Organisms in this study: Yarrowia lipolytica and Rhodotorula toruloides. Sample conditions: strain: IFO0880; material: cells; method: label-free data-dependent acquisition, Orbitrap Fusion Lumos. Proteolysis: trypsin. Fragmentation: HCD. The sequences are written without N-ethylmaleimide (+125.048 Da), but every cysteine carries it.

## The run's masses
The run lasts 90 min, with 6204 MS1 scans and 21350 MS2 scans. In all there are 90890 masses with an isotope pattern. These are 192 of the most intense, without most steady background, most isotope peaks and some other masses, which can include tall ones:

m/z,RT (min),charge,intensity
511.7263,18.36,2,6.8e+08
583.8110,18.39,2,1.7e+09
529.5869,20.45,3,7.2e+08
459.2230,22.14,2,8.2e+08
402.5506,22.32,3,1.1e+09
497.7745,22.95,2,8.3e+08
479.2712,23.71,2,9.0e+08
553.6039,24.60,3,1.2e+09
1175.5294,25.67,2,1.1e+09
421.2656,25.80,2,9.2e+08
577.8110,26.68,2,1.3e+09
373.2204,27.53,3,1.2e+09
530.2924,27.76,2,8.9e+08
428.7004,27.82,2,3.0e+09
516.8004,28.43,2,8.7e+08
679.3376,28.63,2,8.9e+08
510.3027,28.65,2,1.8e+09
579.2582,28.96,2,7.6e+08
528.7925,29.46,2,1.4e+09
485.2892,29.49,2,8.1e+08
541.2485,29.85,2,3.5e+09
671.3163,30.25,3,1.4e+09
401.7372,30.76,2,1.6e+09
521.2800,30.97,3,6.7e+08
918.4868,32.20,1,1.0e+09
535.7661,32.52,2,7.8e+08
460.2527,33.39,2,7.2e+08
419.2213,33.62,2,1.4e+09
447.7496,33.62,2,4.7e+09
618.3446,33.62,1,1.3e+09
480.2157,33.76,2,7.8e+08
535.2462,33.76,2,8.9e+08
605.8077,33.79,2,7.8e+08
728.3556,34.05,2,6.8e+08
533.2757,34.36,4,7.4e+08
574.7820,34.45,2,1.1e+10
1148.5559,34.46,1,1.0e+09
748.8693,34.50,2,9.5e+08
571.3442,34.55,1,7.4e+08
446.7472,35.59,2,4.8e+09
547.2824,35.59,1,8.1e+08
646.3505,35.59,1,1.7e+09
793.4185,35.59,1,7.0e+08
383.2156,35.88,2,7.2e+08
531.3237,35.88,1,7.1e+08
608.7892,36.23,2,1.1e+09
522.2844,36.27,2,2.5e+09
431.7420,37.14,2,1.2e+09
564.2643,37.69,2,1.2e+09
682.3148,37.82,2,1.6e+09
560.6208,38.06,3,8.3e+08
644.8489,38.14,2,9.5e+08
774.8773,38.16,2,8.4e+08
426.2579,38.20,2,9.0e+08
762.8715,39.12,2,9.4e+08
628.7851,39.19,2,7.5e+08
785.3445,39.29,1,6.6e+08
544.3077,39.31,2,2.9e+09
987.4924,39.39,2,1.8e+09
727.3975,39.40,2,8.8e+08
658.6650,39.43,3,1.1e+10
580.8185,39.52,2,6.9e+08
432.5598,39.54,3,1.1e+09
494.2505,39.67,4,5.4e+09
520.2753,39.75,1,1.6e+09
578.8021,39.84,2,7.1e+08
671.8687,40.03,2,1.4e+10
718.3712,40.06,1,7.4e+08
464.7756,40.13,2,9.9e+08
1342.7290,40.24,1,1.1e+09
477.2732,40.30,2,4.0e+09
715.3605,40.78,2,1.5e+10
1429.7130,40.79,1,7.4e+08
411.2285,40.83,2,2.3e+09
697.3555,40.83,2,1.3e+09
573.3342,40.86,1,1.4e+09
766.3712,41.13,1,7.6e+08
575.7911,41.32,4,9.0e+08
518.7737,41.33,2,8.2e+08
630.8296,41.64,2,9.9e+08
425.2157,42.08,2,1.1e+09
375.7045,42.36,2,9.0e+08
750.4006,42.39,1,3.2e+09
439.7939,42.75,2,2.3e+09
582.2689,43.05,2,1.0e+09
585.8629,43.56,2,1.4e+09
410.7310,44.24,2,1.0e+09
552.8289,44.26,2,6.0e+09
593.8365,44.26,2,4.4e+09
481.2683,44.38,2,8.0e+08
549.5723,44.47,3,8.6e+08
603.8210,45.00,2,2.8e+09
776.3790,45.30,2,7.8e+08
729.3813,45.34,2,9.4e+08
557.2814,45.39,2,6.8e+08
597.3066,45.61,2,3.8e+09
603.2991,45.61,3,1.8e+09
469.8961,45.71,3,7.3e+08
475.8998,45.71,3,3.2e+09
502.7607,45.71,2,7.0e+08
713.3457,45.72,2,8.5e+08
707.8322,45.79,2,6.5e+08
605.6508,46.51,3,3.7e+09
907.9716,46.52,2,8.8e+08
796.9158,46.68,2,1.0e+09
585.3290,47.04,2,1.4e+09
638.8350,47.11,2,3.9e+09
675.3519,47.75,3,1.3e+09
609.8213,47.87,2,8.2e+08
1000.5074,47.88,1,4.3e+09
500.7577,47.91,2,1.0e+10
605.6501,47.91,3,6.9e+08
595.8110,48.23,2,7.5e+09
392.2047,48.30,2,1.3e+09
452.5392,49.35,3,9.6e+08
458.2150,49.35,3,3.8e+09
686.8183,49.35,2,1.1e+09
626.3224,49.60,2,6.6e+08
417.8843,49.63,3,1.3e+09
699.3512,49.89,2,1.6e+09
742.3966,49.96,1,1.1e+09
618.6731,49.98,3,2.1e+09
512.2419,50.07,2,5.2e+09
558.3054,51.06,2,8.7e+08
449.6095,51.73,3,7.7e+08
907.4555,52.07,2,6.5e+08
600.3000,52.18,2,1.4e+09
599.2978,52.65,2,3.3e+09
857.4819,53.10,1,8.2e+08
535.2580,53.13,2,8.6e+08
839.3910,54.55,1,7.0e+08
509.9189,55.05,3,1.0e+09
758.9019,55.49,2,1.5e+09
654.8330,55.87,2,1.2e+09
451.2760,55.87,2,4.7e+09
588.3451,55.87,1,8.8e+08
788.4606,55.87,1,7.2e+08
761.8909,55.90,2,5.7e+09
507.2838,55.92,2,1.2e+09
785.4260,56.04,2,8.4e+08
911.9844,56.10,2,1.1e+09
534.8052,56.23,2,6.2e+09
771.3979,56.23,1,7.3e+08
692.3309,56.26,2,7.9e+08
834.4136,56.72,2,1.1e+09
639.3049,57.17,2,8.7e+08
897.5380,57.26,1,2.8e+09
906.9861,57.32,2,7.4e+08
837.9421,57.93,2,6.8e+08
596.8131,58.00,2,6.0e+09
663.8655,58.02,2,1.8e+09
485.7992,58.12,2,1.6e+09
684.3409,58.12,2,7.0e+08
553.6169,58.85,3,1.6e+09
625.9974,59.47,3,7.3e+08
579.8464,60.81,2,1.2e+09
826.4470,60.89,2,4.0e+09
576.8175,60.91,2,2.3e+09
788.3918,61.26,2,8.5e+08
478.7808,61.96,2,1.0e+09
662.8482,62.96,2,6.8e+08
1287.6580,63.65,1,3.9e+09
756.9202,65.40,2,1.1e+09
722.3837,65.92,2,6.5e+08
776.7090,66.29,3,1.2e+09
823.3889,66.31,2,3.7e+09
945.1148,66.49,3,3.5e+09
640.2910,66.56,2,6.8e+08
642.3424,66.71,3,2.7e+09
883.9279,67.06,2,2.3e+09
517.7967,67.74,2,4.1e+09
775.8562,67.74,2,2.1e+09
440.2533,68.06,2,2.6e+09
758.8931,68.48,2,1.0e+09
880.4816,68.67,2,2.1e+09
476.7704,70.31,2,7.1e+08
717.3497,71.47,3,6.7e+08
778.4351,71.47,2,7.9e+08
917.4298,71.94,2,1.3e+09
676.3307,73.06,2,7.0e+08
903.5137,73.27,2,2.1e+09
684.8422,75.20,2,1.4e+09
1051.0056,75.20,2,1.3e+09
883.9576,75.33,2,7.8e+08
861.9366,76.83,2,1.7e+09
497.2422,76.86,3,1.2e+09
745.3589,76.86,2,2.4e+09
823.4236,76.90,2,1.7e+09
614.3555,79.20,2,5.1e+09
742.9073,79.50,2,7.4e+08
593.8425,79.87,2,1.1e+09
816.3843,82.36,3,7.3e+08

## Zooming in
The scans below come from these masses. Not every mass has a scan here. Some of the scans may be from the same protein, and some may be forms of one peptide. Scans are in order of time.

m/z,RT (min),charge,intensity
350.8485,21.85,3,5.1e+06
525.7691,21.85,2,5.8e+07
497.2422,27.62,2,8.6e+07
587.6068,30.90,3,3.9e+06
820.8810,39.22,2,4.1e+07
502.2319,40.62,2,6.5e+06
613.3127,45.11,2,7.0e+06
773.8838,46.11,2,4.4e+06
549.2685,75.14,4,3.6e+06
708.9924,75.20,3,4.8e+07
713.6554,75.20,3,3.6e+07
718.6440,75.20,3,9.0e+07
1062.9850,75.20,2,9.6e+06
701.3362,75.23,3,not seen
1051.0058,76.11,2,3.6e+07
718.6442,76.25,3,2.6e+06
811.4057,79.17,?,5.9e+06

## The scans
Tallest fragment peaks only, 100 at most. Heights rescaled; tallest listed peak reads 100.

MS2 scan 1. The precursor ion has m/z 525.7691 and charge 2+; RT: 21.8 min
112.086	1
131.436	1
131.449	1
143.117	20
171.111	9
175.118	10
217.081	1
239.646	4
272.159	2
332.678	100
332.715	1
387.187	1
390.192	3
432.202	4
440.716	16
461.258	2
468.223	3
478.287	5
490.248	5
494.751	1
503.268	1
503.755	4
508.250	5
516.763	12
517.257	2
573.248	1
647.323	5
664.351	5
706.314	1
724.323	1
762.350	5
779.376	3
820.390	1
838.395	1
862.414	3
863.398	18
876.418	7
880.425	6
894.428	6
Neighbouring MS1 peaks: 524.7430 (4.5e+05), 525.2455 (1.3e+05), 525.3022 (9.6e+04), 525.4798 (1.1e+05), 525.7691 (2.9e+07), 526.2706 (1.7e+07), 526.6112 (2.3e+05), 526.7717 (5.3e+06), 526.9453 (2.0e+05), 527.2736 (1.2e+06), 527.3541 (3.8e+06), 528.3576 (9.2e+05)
Fragment ions: 175.12 y1+ +R, 478.29 y3+ +FR, 664.35 y5+ +GE, 332.68 y5++, 779.38 y6+ +D, 390.19 y6++, 880.43 y7+ +T, 440.72 y7++, 490.25 y8++ +V, 171.11 b2+ +AV, 272.16 b3+ +T, 387.19 b4+ +D, 573.25 b6+ +GE, 876.42 b8+ +FR, 461.26 y3-NH3+, 647.32 y5-NH3+, 762.35 y6-NH3+, 862.41 y7-H2O+, 863.40 y7-NH3+, 432.20 y7-NH3++, 143.12 a2+, 516.76 parent-H2O++, 517.26 parent-NH3++, 217.08 internal TD, 112.09 immonium R-NH3
Rank 1: AVTDGEFRR
Certainty: near certain
Alternative assignments: n/a

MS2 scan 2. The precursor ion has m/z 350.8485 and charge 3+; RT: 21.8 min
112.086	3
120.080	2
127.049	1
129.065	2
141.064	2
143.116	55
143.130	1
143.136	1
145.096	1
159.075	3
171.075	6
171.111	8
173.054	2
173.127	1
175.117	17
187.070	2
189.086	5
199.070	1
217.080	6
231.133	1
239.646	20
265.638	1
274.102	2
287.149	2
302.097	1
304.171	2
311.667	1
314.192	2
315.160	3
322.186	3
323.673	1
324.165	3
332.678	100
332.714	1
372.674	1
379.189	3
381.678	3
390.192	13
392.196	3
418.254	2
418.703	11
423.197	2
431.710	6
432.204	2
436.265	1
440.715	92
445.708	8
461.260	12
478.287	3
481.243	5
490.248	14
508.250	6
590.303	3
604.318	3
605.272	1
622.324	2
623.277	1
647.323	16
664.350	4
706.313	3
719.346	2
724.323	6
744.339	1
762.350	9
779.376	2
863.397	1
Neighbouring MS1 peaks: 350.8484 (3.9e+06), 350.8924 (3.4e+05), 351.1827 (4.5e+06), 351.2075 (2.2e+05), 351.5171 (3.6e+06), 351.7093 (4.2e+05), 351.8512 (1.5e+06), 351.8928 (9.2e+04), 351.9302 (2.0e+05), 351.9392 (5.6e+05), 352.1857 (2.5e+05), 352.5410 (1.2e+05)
The same neutral mass as scan 1, in a different charge state and at about the same time. The peaks in common include that scan's y1+, y3+, y5+, y5++, y6+, y6++, y7++ and y8++.
Fragment ions: 175.12 y1+ +R, 478.29 y3+ +FR, 239.65 y3++, 304.17 y4++ +E, 664.35 y5+ +G, 332.68 y5++, 779.38 y6+ +D, 390.19 y6++, 440.72 y7++ +T, 490.25 y8++ +V, 171.11 b2+ +AV, 314.19 y2-NH3+, 461.26 y3-NH3+, 231.13 y3-NH3++, 590.30 y4-NH3+, 647.32 y5-NH3+, 323.67 y5-H2O++, 324.17 y5-NH3++, 762.35 y6-NH3+, 381.68 y6-NH3++, 863.40 y7-NH3+, 431.71 y7-H2O++, 432.20 y7-NH3++, 481.24 y8-H2O++, 143.12 a2+, 159.08 internal GE-CO, 173.05 internal DG, 187.07 internal GE, 189.09 internal TD-CO, 199.07 internal TD-H2O, 217.08 internal TD, 274.10 internal TDG, 302.10 internal DGE, 112.09 immonium R-NH3, 120.08 immonium F
Rank 1: AVTDGEFRR
Certainty: near certain
Alternative assignments: n/a

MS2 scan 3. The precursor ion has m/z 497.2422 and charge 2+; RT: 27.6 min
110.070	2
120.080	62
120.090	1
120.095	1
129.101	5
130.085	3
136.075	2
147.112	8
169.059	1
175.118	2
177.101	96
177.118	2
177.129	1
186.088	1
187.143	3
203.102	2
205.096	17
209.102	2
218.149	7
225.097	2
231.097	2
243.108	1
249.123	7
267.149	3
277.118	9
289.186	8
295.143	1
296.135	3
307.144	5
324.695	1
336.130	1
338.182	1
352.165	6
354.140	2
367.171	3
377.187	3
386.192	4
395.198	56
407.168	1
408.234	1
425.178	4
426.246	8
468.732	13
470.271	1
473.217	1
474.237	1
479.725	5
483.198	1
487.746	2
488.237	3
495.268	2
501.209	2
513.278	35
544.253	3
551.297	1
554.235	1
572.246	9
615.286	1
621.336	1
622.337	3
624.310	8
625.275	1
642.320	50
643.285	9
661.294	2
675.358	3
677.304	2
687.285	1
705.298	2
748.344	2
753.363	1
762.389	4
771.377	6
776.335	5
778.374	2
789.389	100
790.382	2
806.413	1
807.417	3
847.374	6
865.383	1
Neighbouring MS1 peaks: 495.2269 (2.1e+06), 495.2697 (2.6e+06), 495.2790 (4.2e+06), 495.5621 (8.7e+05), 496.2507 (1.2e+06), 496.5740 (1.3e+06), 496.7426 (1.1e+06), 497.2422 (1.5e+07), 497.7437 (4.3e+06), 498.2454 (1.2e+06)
Fragment ions: 147.11 y1+ +K, 218.15 y2+ +A, 289.19 y3+ +A, 426.25 y4+ +H, 513.28 y5+ +S, 642.32 y6+ +E, 789.39 y7+ +F, 395.20 y7++, 468.73 y8++ +F, 205.10 b2+ +GF, 352.17 b3+ +F, 705.30 b6+ +ESH, 776.34 b7+ +A, 847.37 b8+ +A, 129.10 y1-H2O+, 130.09 y1-NH3+, 408.23 y4-H2O+, 495.27 y5-H2O+, 624.31 y6-H2O+, 771.38 y7-H2O+, 386.19 y7-H2O++, 687.29 b6-H2O+, 177.10 a2+, 677.30 a6+, 748.34 a7+, 488.24 parent-H2O++, 209.10 internal HA, 225.10 internal SH, 249.12 internal FE-CO, 267.15 internal FF-CO, 277.12 internal FE, 295.14 internal FF, 296.14 internal SHA, 336.13 internal ESH-H2O, 354.14 internal ESH, 367.17 internal SHAA, 425.18 internal ESHA, 501.21 internal FESH, 110.07 immonium H, 120.08 immonium F
Rank 1: GFFESHAAK
Certainty: near certain
Alternative assignments: n/a

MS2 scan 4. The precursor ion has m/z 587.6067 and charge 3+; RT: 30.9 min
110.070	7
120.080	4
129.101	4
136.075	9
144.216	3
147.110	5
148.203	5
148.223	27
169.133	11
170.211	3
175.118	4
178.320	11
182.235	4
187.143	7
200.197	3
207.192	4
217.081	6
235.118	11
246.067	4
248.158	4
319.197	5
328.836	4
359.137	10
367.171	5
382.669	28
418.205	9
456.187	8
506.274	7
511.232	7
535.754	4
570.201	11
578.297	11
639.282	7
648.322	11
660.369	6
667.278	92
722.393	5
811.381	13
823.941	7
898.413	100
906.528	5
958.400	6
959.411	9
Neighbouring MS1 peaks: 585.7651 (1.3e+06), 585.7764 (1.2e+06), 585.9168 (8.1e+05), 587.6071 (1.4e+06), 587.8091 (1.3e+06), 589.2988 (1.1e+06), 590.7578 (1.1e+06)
Fragment ions: 147.11 y1+ +K, 248.16 y2+ +T, 319.20 y3+ +A, 648.32 y6+ +DDV, 811.38 y7+ +Y, 898.41 y8+ +S, 367.17 b4+, 667.28 b7+ +EGN, 382.67 b8++ +P, 129.10 y1-H2O+, 639.28 a7+, 110.07 immonium H, 136.08 immonium Y
Rank 1: ASHAEGNPVSYDDVATK
Certainty: near certain
Alternative assignments: n/a

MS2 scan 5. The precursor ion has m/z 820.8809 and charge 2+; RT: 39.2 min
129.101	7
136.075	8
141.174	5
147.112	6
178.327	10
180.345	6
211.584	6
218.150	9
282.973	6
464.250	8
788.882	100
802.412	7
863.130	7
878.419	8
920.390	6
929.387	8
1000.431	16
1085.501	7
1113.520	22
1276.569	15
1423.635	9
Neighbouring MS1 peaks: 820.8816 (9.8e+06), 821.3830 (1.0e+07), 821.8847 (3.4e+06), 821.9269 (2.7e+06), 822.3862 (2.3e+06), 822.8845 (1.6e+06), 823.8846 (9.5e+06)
Fragment ions: 147.11 y1+ +K, 218.15 y2+ +A, 929.39 b8+, 1000.43 b9+ +A, 1113.52 b10+ +I, 1276.57 b11+ +Y, 1423.64 b12+ +M(+15.99), 129.10 y1-H2O+, 464.25 y4-CH4SO+, 788.88 parent-CH4SO++, 136.08 immonium Y
Rank 1: (+42.01)-SAEQDRAEAIYM(+15.99)AK
Certainty: very likely
Alternative assignments: n/a

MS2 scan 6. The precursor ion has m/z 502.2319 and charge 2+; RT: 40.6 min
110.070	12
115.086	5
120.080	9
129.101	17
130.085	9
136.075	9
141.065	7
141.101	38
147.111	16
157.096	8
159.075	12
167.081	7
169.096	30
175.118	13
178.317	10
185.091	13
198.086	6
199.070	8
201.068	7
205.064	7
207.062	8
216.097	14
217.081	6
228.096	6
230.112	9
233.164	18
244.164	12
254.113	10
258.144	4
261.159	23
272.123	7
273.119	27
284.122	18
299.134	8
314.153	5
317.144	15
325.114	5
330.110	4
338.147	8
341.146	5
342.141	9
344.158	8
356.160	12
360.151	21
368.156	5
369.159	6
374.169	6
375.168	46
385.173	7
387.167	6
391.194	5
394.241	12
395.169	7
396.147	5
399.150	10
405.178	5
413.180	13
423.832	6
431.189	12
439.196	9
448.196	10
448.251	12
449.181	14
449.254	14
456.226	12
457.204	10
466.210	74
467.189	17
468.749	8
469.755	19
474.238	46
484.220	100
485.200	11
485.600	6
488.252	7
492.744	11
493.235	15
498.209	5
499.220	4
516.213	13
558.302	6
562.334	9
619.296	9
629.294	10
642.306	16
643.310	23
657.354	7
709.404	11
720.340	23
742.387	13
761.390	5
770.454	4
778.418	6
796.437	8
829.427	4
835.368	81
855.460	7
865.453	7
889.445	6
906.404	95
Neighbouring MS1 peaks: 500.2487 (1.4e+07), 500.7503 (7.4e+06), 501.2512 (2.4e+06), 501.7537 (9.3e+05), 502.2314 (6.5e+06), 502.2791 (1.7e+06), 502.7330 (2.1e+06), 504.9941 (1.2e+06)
Fragment ions: 147.11 y1+ +K, 375.17 y2+ +C, 488.25 y3+ +I, 619.30 y4+ +M, 720.34 y5+ +T, 835.37 y6+ +D, 906.40 y7+ +A, 169.10 b2+ +PA, 284.12 b3+ +D, 385.17 b4+ +T, 516.21 b5+ +M, 629.29 b6+ +I, 129.10 y1-H2O+, 130.09 y1-NH3+, 498.21 b5-H2O+, 141.10 a2+, 493.24 parent-H2O++
Rank 1: PADTMICK
Certainty: near certain
Alternative assignments: n/a

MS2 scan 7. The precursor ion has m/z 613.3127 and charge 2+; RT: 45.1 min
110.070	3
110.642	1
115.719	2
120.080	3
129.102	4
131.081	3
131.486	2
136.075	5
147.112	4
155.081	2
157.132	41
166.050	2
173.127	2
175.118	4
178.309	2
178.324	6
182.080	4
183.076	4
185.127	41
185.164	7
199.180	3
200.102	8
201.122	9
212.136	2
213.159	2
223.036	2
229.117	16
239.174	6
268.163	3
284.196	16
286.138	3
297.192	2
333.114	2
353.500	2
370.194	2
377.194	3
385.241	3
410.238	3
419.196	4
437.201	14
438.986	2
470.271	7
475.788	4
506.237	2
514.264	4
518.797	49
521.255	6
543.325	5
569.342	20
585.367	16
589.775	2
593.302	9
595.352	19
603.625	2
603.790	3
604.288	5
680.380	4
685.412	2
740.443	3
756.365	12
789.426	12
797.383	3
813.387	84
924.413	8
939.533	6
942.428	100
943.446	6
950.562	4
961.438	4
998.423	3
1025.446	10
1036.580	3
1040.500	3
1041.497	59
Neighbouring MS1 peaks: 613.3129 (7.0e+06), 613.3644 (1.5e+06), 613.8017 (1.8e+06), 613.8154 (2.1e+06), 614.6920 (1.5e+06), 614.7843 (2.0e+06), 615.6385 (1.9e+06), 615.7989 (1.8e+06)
Fragment ions: 182.08 y1+ +Y, 437.20 y4+ +PGT, 593.30 y5+ +R, 756.37 y6+ +Y, 813.39 y7+ +G, 942.43 y8+ +E, 1041.50 y9+ +V, 521.26 y9++, 185.13 b2+ +AL, 284.20 b3+ +V, 789.43 b7+, 419.20 y4-H2O+, 924.41 y8-H2O+, 514.26 b10-NH3++, 157.13 a2+, 155.08 internal PG, 185.16 internal LV-CO, 201.12 internal VE-CO, 213.16 internal LV, 229.12 internal VE, 286.14 internal VEG, 377.19 internal GYR, 506.24 internal EGYR, 136.08 immonium Y
Rank 1: ALVEGYRPGTY
Certainty: near certain
Alternative assignments: n/a

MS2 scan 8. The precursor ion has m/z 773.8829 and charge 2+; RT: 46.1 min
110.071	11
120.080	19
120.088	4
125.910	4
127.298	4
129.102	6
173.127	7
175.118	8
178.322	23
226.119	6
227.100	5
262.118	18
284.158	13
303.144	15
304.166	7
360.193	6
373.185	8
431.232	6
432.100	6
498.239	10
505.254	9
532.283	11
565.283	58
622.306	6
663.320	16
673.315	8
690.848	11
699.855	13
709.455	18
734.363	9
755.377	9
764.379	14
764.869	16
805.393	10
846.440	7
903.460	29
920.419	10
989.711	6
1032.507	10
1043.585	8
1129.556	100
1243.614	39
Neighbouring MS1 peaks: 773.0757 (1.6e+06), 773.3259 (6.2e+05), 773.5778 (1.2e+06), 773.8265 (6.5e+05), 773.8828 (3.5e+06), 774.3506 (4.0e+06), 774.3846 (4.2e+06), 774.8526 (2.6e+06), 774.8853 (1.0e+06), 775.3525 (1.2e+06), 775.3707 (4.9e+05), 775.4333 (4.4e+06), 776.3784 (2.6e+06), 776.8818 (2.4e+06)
Fragment ions: 175.12 y1+ +R, 360.19 y3+ +GQ, 431.23 y4+ +A, 532.28 y5+ +T, 846.44 y8+ +SNL, 903.46 y9+ +G, 1032.51 y10+ +E, 1129.56 y11+ +P, 565.28 y11++, 1243.61 y12+ +N, 622.31 y12++, 304.17 b3+ +GVF, 498.24 b5-NH3+, 129.10 a2+, 764.87 parent-H2O++, 227.10 internal PE, 262.12 internal FN, 120.08 immonium F
Rank 1: GVFNPEGSNLTAGQR
Certainty: near certain
Alternative assignments: n/a

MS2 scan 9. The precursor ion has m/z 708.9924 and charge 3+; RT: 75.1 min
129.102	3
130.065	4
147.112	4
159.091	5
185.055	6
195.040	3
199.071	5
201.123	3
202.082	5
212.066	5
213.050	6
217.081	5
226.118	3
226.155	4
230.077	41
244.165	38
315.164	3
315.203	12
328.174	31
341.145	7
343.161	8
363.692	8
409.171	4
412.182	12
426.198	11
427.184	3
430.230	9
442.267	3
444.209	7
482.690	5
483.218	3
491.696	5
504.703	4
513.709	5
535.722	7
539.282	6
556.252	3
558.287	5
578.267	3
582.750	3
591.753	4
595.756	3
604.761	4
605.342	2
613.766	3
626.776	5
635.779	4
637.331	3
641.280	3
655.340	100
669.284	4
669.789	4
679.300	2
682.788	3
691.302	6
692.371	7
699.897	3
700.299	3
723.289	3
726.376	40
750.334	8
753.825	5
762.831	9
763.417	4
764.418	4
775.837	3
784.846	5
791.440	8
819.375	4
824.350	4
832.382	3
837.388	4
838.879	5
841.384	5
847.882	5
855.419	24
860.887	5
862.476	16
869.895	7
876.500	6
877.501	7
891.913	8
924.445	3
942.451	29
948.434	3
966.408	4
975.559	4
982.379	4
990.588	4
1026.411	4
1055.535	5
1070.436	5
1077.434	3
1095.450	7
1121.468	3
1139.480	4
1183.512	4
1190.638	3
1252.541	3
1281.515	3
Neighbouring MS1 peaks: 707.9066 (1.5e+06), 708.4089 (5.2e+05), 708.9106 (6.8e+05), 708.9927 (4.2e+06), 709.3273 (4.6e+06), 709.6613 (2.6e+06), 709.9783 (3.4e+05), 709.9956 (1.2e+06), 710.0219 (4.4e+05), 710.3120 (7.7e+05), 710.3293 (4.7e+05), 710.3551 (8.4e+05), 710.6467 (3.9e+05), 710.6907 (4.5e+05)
Fragment ions: 147.11 y1+ +K, 244.17 y2+ +P, 315.20 y3+ +A, 430.23 y4+ +D, 558.29 y5+ +Q, 655.34 y6+ +P, 328.17 y6++, 726.38 y7+ +A, 363.69 y7++, 855.42 y8+ +E, 942.45 y9+ +S, 1055.54 y10+ +L, 641.28 y12++ +SD(+23.96), 784.85 y14++ +WT, 841.38 y15++ +L, 891.91 y16++ +T, 230.08 b2+ +DN, 343.16 b3+ +L, 444.21 b4+ +T, 1070.44 b9+, 1183.51 b10+ +L, 129.10 y1-H2O+, 226.16 y2-H2O+, 637.33 y6-H2O+, 924.45 y9-H2O+, 775.84 y14-H2O++, 832.38 y15-H2O++, 212.07 b2-H2O+, 213.05 b2-NH3+, 426.20 b4-H2O+, 427.18 b4-NH3+, 539.28 b5-H2O+, 1252.54 b11-H2O+, 202.08 a2+, 315.16 a3+, 199.07 internal SE-H2O, 201.12 internal LS, 217.08 internal SE, 226.12 internal PQ, 341.15 internal PQD, 412.18 internal APQD, 442.27 internal NLTL, 159.09 immonium W
Rank 1: DNLTLWTSDLSEAPQDAPK with an aluminium ion in place of three protons (+23.958 Da); the site is not settled
Certainty: very likely
Alternative assignments: n/a

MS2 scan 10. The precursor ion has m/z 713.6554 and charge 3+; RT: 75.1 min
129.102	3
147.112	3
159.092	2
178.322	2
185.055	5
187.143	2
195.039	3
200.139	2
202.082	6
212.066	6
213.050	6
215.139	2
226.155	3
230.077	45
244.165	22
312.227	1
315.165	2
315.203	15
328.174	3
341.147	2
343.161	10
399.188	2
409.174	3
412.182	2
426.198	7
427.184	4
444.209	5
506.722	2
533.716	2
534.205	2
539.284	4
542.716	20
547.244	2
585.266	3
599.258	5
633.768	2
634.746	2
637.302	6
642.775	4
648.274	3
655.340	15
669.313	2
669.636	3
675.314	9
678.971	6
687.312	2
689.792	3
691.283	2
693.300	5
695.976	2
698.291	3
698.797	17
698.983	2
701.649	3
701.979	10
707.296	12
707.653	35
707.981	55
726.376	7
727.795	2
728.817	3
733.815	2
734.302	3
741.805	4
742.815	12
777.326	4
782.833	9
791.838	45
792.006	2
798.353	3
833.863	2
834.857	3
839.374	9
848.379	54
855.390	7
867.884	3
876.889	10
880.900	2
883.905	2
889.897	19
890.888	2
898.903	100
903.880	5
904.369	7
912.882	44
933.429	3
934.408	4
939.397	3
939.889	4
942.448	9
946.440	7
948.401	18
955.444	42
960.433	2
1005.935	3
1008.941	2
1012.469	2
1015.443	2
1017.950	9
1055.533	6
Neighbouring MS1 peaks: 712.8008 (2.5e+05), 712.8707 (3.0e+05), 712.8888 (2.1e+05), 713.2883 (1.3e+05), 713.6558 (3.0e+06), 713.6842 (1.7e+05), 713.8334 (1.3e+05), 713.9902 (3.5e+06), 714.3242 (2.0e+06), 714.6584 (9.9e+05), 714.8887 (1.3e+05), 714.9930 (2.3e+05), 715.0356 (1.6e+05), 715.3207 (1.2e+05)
Compared with scan 9, this peptide measures about 13.99 Da heavier. Shared peaks include that scan's y1+, y2+, y3+, y6+, y6++, y7+, y9+ and y10+. Shifted by that mass, divided by the ion's charge: scan 9's y12++ to 648.27, y14++ to 791.84, y15++ to 848.38, y16++ to 898.90.
Fragment ions: 147.11 y1+ +K, 244.17 y2+ +P, 315.20 y3+ +A, 655.34 y6+ +PQD, 328.17 y6++, 726.38 y7+ +A, 942.45 y9+ +SE, 1055.53 y10+ +L, 648.27 y12++ +SD(+37.95), 698.80 y13++ +T, 791.84 y14++ +W, 848.38 y15++ +L, 898.90 y16++ +T, 955.44 y17++ +L, 637.30 y17+++, 1012.47 y18++ +N, 675.31 y18+++, 230.08 b2+ +DN, 343.16 b3+ +L, 444.21 b4+ +T, 129.10 y1-H2O+, 226.16 y2-H2O+, 689.79 y13-H2O++, 782.83 y14-H2O++, 839.37 y15-H2O++, 889.90 y16-H2O++, 946.44 y17-H2O++, 212.07 b2-H2O+, 213.05 b2-NH3+, 426.20 b4-H2O+, 427.18 b4-NH3+, 539.28 b5-H2O+, 202.08 a2+, 315.17 a3+, 707.65 parent-H2O+++, 707.98 parent-NH3+++, 187.14 internal LT-CO, 215.14 internal LT, 341.15 internal PQD, 412.18 internal APQD, 159.09 immonium W
Rank 1: DNLTLWTSDLSEAPQDAPK and a calcium ion in place of two protons (+37.947 Da), position not fixed by the fragments
Certainty: very likely
Alternative assignments: n/a

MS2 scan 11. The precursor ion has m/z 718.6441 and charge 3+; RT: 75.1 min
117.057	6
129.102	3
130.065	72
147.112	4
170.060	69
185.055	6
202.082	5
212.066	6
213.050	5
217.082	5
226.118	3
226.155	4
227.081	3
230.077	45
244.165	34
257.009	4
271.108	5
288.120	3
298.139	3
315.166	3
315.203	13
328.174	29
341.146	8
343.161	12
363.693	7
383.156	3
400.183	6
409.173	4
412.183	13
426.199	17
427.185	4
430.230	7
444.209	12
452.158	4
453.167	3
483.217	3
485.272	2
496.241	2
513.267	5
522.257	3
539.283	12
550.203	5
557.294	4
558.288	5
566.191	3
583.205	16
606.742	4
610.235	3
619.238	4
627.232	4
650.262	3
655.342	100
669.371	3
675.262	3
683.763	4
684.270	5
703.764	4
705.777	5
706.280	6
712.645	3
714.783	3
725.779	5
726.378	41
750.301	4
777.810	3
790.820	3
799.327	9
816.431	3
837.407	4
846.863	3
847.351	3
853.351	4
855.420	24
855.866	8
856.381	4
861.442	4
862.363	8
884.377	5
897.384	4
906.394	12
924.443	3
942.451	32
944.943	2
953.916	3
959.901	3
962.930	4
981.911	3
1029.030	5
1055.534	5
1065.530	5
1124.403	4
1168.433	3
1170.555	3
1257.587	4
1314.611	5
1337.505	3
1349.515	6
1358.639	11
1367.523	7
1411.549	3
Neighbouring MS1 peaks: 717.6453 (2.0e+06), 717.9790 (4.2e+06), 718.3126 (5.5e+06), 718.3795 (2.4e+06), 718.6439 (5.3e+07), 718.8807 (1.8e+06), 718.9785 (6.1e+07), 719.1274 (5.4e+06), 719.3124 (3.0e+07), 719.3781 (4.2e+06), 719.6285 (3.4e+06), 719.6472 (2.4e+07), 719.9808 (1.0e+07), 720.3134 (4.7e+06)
Fragment ions: no ion series assigned
Rank 1: unidentified

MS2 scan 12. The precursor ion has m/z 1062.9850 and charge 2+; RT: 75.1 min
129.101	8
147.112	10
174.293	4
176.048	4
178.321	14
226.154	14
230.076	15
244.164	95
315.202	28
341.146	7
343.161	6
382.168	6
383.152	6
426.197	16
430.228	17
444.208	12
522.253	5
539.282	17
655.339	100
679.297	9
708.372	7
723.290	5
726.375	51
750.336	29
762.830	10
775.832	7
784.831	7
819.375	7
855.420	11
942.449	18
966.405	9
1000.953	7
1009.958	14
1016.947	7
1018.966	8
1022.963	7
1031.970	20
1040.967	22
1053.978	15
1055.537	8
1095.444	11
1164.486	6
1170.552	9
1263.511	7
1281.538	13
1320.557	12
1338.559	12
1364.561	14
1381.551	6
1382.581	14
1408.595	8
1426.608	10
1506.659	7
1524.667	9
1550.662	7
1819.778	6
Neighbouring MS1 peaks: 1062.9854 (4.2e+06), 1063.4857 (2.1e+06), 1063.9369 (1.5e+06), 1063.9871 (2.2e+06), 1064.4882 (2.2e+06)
The same neutral mass as scan 9, in a different charge state and at about the same time. The peaks in common include that scan's y3+, y4+, y6+, y7+, y8+, y9+, y10+ and y14++.
Fragment ions: 147.11 y1+ +K, 244.16 y2+ +P, 315.20 y3+ +A, 430.23 y4+ +D, 655.34 y6+ +PQ, 726.38 y7+ +A, 855.42 y8+ +E, 942.45 y9+ +S, 1055.54 y10+ +L, 1281.54 y12+ +SD(+23.96), 1382.58 y13+ +T, 784.83 y14++ +W, 230.08 b2+ +DN, 343.16 b3+ +L, 444.21 b4+ +T, 129.10 y1-H2O+, 226.15 y2-H2O+, 708.37 y7-H2O+, 775.83 y14-H2O++, 426.20 b4-H2O+, 539.28 b5-H2O+, 1550.66 b14-NH3+, 1053.98 parent-H2O++, 341.15 internal PQD
Rank 1: DNLTLWTSDLSEAPQDAPK with an aluminium ion in place of three protons (+23.958 Da) (unlocalised)
Certainty: very likely
Alternative assignments: n/a

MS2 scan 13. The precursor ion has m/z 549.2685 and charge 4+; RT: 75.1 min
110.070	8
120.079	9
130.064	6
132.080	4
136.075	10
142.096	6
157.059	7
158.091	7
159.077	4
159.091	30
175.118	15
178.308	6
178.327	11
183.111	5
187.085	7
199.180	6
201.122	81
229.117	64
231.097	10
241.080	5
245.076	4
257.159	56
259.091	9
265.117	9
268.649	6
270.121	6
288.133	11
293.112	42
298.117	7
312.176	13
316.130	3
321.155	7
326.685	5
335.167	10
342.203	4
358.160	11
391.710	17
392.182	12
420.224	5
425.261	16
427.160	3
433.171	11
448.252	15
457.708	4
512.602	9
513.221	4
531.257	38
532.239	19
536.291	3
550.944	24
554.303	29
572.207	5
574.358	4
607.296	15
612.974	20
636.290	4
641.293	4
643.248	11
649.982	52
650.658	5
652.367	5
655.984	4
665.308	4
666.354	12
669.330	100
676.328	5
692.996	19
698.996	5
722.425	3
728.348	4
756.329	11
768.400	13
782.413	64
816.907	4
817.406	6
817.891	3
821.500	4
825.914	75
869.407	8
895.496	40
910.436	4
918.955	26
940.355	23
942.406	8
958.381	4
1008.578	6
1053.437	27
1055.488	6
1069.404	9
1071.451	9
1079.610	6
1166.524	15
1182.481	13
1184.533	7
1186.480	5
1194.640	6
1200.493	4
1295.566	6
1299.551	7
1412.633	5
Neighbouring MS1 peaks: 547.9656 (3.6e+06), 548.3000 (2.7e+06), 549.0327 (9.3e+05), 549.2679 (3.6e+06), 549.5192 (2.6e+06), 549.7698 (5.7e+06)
Fragment ions: 175.12 y1+ +R, 312.18 y2+ +H, 425.26 y3+ +L, 554.30 y4+ +E, 669.33 y5+ +D, 335.17 y5++, 782.41 y6+ +I, 391.71 y6++, 895.50 y7+ +L, 448.25 y7++, 1008.58 y8+ +I, 1079.61 y9+ +A, 1194.64 y10+ +D, 666.35 y11++ +H, 768.40 y13++ +GF, 512.60 y13+++, 825.91 y14++ +D, 550.94 y14+++, 918.96 y15++ +W, 612.97 y15+++, 655.98 y16+++ +E, 699.00 y17+++ +E, 229.12 b2+ +VE, 358.16 b3+ +E, 1186.48 b10+, 1299.55 b11+ +I, 1412.63 b12+ +L, 158.09 y1-NH3+, 536.29 y4-H2O+, 268.65 y4-H2O++, 816.91 y14-H2O++, 817.41 y14-NH3++, 910.44 y15-NH3++, 201.12 a2+, 231.10 internal EE-CO, 241.08 internal EE-H2O, 245.08 internal DE, 259.09 internal EE, 288.13 internal EW-CO, 298.12 internal EW-H2O, 316.13 internal EW, 342.20 internal LID, 110.07 immonium H, 120.08 immonium F, 159.09 immonium W
Rank 1: VEEWDGFHDAILIDELHR
Certainty: near certain
Alternative assignments: n/a

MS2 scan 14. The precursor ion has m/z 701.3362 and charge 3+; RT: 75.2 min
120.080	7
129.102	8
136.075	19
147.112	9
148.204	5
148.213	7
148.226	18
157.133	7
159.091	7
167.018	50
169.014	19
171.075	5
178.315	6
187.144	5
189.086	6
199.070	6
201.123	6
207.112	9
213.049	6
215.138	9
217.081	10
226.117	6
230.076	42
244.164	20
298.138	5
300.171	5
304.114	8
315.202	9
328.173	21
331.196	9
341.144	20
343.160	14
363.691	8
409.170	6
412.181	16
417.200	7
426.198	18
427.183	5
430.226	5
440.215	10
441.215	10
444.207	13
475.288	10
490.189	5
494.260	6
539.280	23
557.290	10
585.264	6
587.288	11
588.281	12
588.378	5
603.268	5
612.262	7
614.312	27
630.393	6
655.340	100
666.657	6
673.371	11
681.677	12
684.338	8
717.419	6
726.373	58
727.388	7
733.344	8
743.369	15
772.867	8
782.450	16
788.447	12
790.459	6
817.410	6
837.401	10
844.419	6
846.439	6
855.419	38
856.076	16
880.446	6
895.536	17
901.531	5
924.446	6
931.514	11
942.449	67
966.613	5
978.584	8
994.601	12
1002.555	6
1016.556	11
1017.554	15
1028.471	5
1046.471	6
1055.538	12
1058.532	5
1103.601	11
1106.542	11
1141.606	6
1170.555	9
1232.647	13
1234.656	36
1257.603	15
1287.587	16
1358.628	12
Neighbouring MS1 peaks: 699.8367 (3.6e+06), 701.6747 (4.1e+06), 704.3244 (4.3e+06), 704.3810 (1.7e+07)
Fragment ions: 147.11 y1+ +K, 244.16 y2+ +P, 315.20 y3+ +A, 430.23 y4+ +D, 655.34 y6+ +PQ, 328.17 y6++, 726.37 y7+ +A, 363.69 y7++, 855.42 y8+ +E, 942.45 y9+ +S, 1055.54 y10+ +L, 1170.56 y11+ +D, 1257.60 y12+ +S, 1358.63 y13+ +T, 772.87 y14++ +W, 230.08 b2+ +DN, 343.16 b3+ +L, 444.21 b4+ +T, 557.29 b5+ +L, 743.37 b6+ +W, 844.42 b7+ +T, 1046.47 b9+ +SD, 129.10 y1-H2O+, 837.40 y8-H2O+, 924.45 y9-H2O+, 213.05 b2-NH3+, 426.20 b4-H2O+, 427.18 b4-NH3+, 539.28 b5-H2O+, 1028.47 b9-H2O+, 171.08 internal TS-H2O, 187.14 internal LT-CO, 189.09 internal TS, 199.07 internal SE-H2O, 201.12 internal LS, 215.14 internal LT, 217.08 internal SE, 226.12 internal PQ, 298.14 internal EAP, 300.17 internal LW, 304.11 internal TSD, 341.14 internal PQD, 412.18 internal APQD, 490.19 internal WTSD, 159.09 immonium W
Rank 1: DNLTLWTSDLSEAPQDAPK as its M+1 isotope
Certainty: very likely
Alternative assignments: n/a

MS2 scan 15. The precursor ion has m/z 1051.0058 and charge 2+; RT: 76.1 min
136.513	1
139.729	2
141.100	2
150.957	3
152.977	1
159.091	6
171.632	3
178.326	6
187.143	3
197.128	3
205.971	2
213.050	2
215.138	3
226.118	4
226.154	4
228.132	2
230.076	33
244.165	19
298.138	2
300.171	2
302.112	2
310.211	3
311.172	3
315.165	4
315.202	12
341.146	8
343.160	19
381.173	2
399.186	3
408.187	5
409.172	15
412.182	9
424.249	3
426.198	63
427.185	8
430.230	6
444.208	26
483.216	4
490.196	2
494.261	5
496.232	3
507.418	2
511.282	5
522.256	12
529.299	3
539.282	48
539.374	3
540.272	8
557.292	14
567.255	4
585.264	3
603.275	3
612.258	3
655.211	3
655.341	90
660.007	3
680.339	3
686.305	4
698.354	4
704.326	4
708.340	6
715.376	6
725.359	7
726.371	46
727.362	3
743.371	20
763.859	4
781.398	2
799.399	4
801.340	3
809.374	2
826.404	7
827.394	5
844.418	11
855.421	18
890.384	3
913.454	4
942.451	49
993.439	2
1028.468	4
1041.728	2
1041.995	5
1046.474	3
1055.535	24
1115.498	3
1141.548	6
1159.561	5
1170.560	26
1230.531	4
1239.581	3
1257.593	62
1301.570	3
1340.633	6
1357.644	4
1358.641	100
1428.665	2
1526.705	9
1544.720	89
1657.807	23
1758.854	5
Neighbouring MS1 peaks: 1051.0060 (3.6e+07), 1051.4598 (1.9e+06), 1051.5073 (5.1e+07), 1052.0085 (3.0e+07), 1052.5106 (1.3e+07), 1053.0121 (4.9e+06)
Relative to scan 9, the neutral mass is about 23.96 Da lighter. Recurring here: that scan's y2+, y3+, y4+, y6+, y7+, y8+, y9+ and y10+. Moved by the same mass: scan 9's b9+ to 1046.47, b10+ to 1159.56.
Fragment ions: 244.17 y2+ +PK, 315.20 y3+ +A, 430.23 y4+ +D, 655.34 y6+ +PQ, 726.37 y7+ +A, 855.42 y8+ +E, 942.45 y9+ +S, 1055.54 y10+ +L, 1170.56 y11+ +D, 1257.59 y12+ +S, 1358.64 y13+ +T, 1544.72 y14+ +W, 1657.81 y15+ +L, 1758.85 y16+ +T, 230.08 b2+ +DN, 343.16 b3+ +L, 444.21 b4+ +T, 557.29 b5+ +L, 743.37 b6+ +W, 844.42 b7+ +T, 1046.47 b9+ +SD, 1159.56 b10+ +L, 226.15 y2-H2O+, 1239.58 y12-H2O+, 1340.63 y13-H2O+, 763.86 y14-H2O++, 213.05 b2-NH3+, 426.20 b4-H2O+, 427.19 b4-NH3+, 539.28 b5-H2O+, 725.36 b6-H2O+, 826.40 b7-H2O+, 827.39 b7-NH3+, 1028.47 b9-H2O+, 1141.55 b10-H2O+, 1428.67 b13-H2O+, 1526.71 b14-NH3+, 315.17 a3+, 529.30 a5+, 715.38 a6+, 1042.00 parent-H2O++, 187.14 internal LT-CO, 197.13 internal LT-H2O, 215.14 internal LT, 226.12 internal PQ, 228.13 internal NL, 298.14 internal EAP, 300.17 internal LW, 341.15 internal PQD, 412.18 internal APQD, 490.20 internal WTSD, 159.09 immonium W
Rank 1: DNLTLWTSDLSEAPQDAPK
Certainty: near certain
Alternative assignments: n/a

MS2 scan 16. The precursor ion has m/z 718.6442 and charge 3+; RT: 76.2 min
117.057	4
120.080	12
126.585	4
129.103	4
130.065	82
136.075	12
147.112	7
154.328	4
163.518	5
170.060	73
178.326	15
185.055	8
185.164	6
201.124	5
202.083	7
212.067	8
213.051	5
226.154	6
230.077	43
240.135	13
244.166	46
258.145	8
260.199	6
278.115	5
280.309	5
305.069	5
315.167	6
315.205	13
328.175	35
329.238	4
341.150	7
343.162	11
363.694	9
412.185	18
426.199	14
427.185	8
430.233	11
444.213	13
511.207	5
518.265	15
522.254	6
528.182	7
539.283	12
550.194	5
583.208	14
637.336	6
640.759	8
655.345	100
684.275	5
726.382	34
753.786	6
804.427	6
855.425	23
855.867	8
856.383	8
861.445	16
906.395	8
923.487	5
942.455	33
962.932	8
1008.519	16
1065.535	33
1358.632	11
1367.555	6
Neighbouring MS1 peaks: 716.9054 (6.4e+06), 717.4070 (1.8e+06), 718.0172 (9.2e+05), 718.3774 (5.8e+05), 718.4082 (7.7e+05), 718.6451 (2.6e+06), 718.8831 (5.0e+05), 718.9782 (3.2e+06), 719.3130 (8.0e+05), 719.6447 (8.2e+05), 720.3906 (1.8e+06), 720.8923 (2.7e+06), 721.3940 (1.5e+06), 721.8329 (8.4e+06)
Compared with scan 15, this peptide measures about 52.91 Da heavier. Shared peaks include that scan's b4+, y2+, y3+, y4+, y6+, y7+, y8+ and y9+.
Fragment ions: 147.11 y1+ +K, 244.17 y2+ +P, 315.21 y3+ +A, 430.23 y4+ +D, 655.35 y6+ +PQ, 328.18 y6++, 726.38 y7+ +A, 363.69 y7++, 855.43 y8+ +E, 942.46 y9+ +S, 855.87 y15++, 906.40 y16++ +T, 962.93 y17++ +L, 230.08 b2+ +DN, 343.16 b3+ +L, 444.21 b4+ +T, 129.10 y1-H2O+, 226.15 y2-H2O+, 637.34 y6-H2O+, 212.07 b2-H2O+, 213.05 b2-NH3+, 426.20 b4-H2O+, 427.19 b4-NH3+, 539.28 b5-H2O+, 202.08 a2+, 315.17 a3+, 201.12 internal LS, 412.19 internal APQD
Rank 1: DNLTLWTSDLSEAPQDAPK with an iron(III) ion in place of three protons (+52.911 Da) (unlocalised)
Certainty: very likely
Alternative assignments: n/a

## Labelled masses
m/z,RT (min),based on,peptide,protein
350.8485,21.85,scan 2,AVTDGEFRR,UROD/MetE-like protein (A0A2T0AD11)
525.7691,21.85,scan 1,AVTDGEFRR,UROD/MetE-like protein (A0A2T0AD11)
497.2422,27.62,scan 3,GFFESHAAK,a variant or close relative of UROD/MetE-like protein (A0A2T0AD11)
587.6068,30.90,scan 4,ASHAEGNPVSYDDVATK,UROD/MetE-like protein (A0A2T0AD11)
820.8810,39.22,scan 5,(+42.01)-SAEQDRAEAIYM(+15.99)AK,RHTO0S02e05248g1_1 (A0A061APK9)
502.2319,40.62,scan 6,PADTMICK,a variant or close relative of UROD/MetE-like protein (A0A2T0AD11)
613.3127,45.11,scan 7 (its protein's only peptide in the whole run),ALVEGYRPGTY,TIF32 (rests on one peptide)
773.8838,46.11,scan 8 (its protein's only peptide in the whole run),GVFNPEGSNLTAGQR,Phenol 2-monooxygenase (A0A2T0AD14) (rests on one peptide)
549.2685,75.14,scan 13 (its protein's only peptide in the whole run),VEEWDGFHDAILIDELHR,Putative acyl-CoA dehydrogenase (A0A0K3CB97) (rests on one peptide)
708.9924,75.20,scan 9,"DNLTLWTSDLSEAPQDAPK and an aluminium ion in place of three protons (+23.958 Da), position not fixed by the fragments",RHTO0S02e05248g1_1 (A0A061APK9)
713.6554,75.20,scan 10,"DNLTLWTSDLSEAPQDAPK plus a calcium ion in place of two protons (+37.947 Da), site not determined",RHTO0S02e05248g1_1 (A0A061APK9)
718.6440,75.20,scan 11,not assigned,-
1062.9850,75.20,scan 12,"DNLTLWTSDLSEAPQDAPK, carrying an aluminium ion in place of three protons (+23.958 Da) at an undetermined site",RHTO0S02e05248g1_1 (A0A061APK9)
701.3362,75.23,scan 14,DNLTLWTSDLSEAPQDAPK as its M+1 isotope,RHTO0S02e05248g1_1 (A0A061APK9)
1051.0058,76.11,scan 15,DNLTLWTSDLSEAPQDAPK,RHTO0S02e05248g1_1 (A0A061APK9)
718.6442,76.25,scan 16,DNLTLWTSDLSEAPQDAPK + an iron(III) ion in place of three protons (+52.911 Da) (site open),RHTO0S02e05248g1_1 (A0A061APK9)
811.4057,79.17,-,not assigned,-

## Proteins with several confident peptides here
- Scans 1, 2, 3, 4 and 6: 4 peptides of UROD/MetE-like protein (AAT19DRAFT_12920, A0A2T0AD11) or of its close relatives.
- Scans 5, 9, 10, 12, 14, 15 and 16: 2 peptides of RHTO0S02e05248g1_1 (RHTO0S_02e05248g, A0A061APK9). These scans cover residues 2-15 and 229-247 of its 263 residues.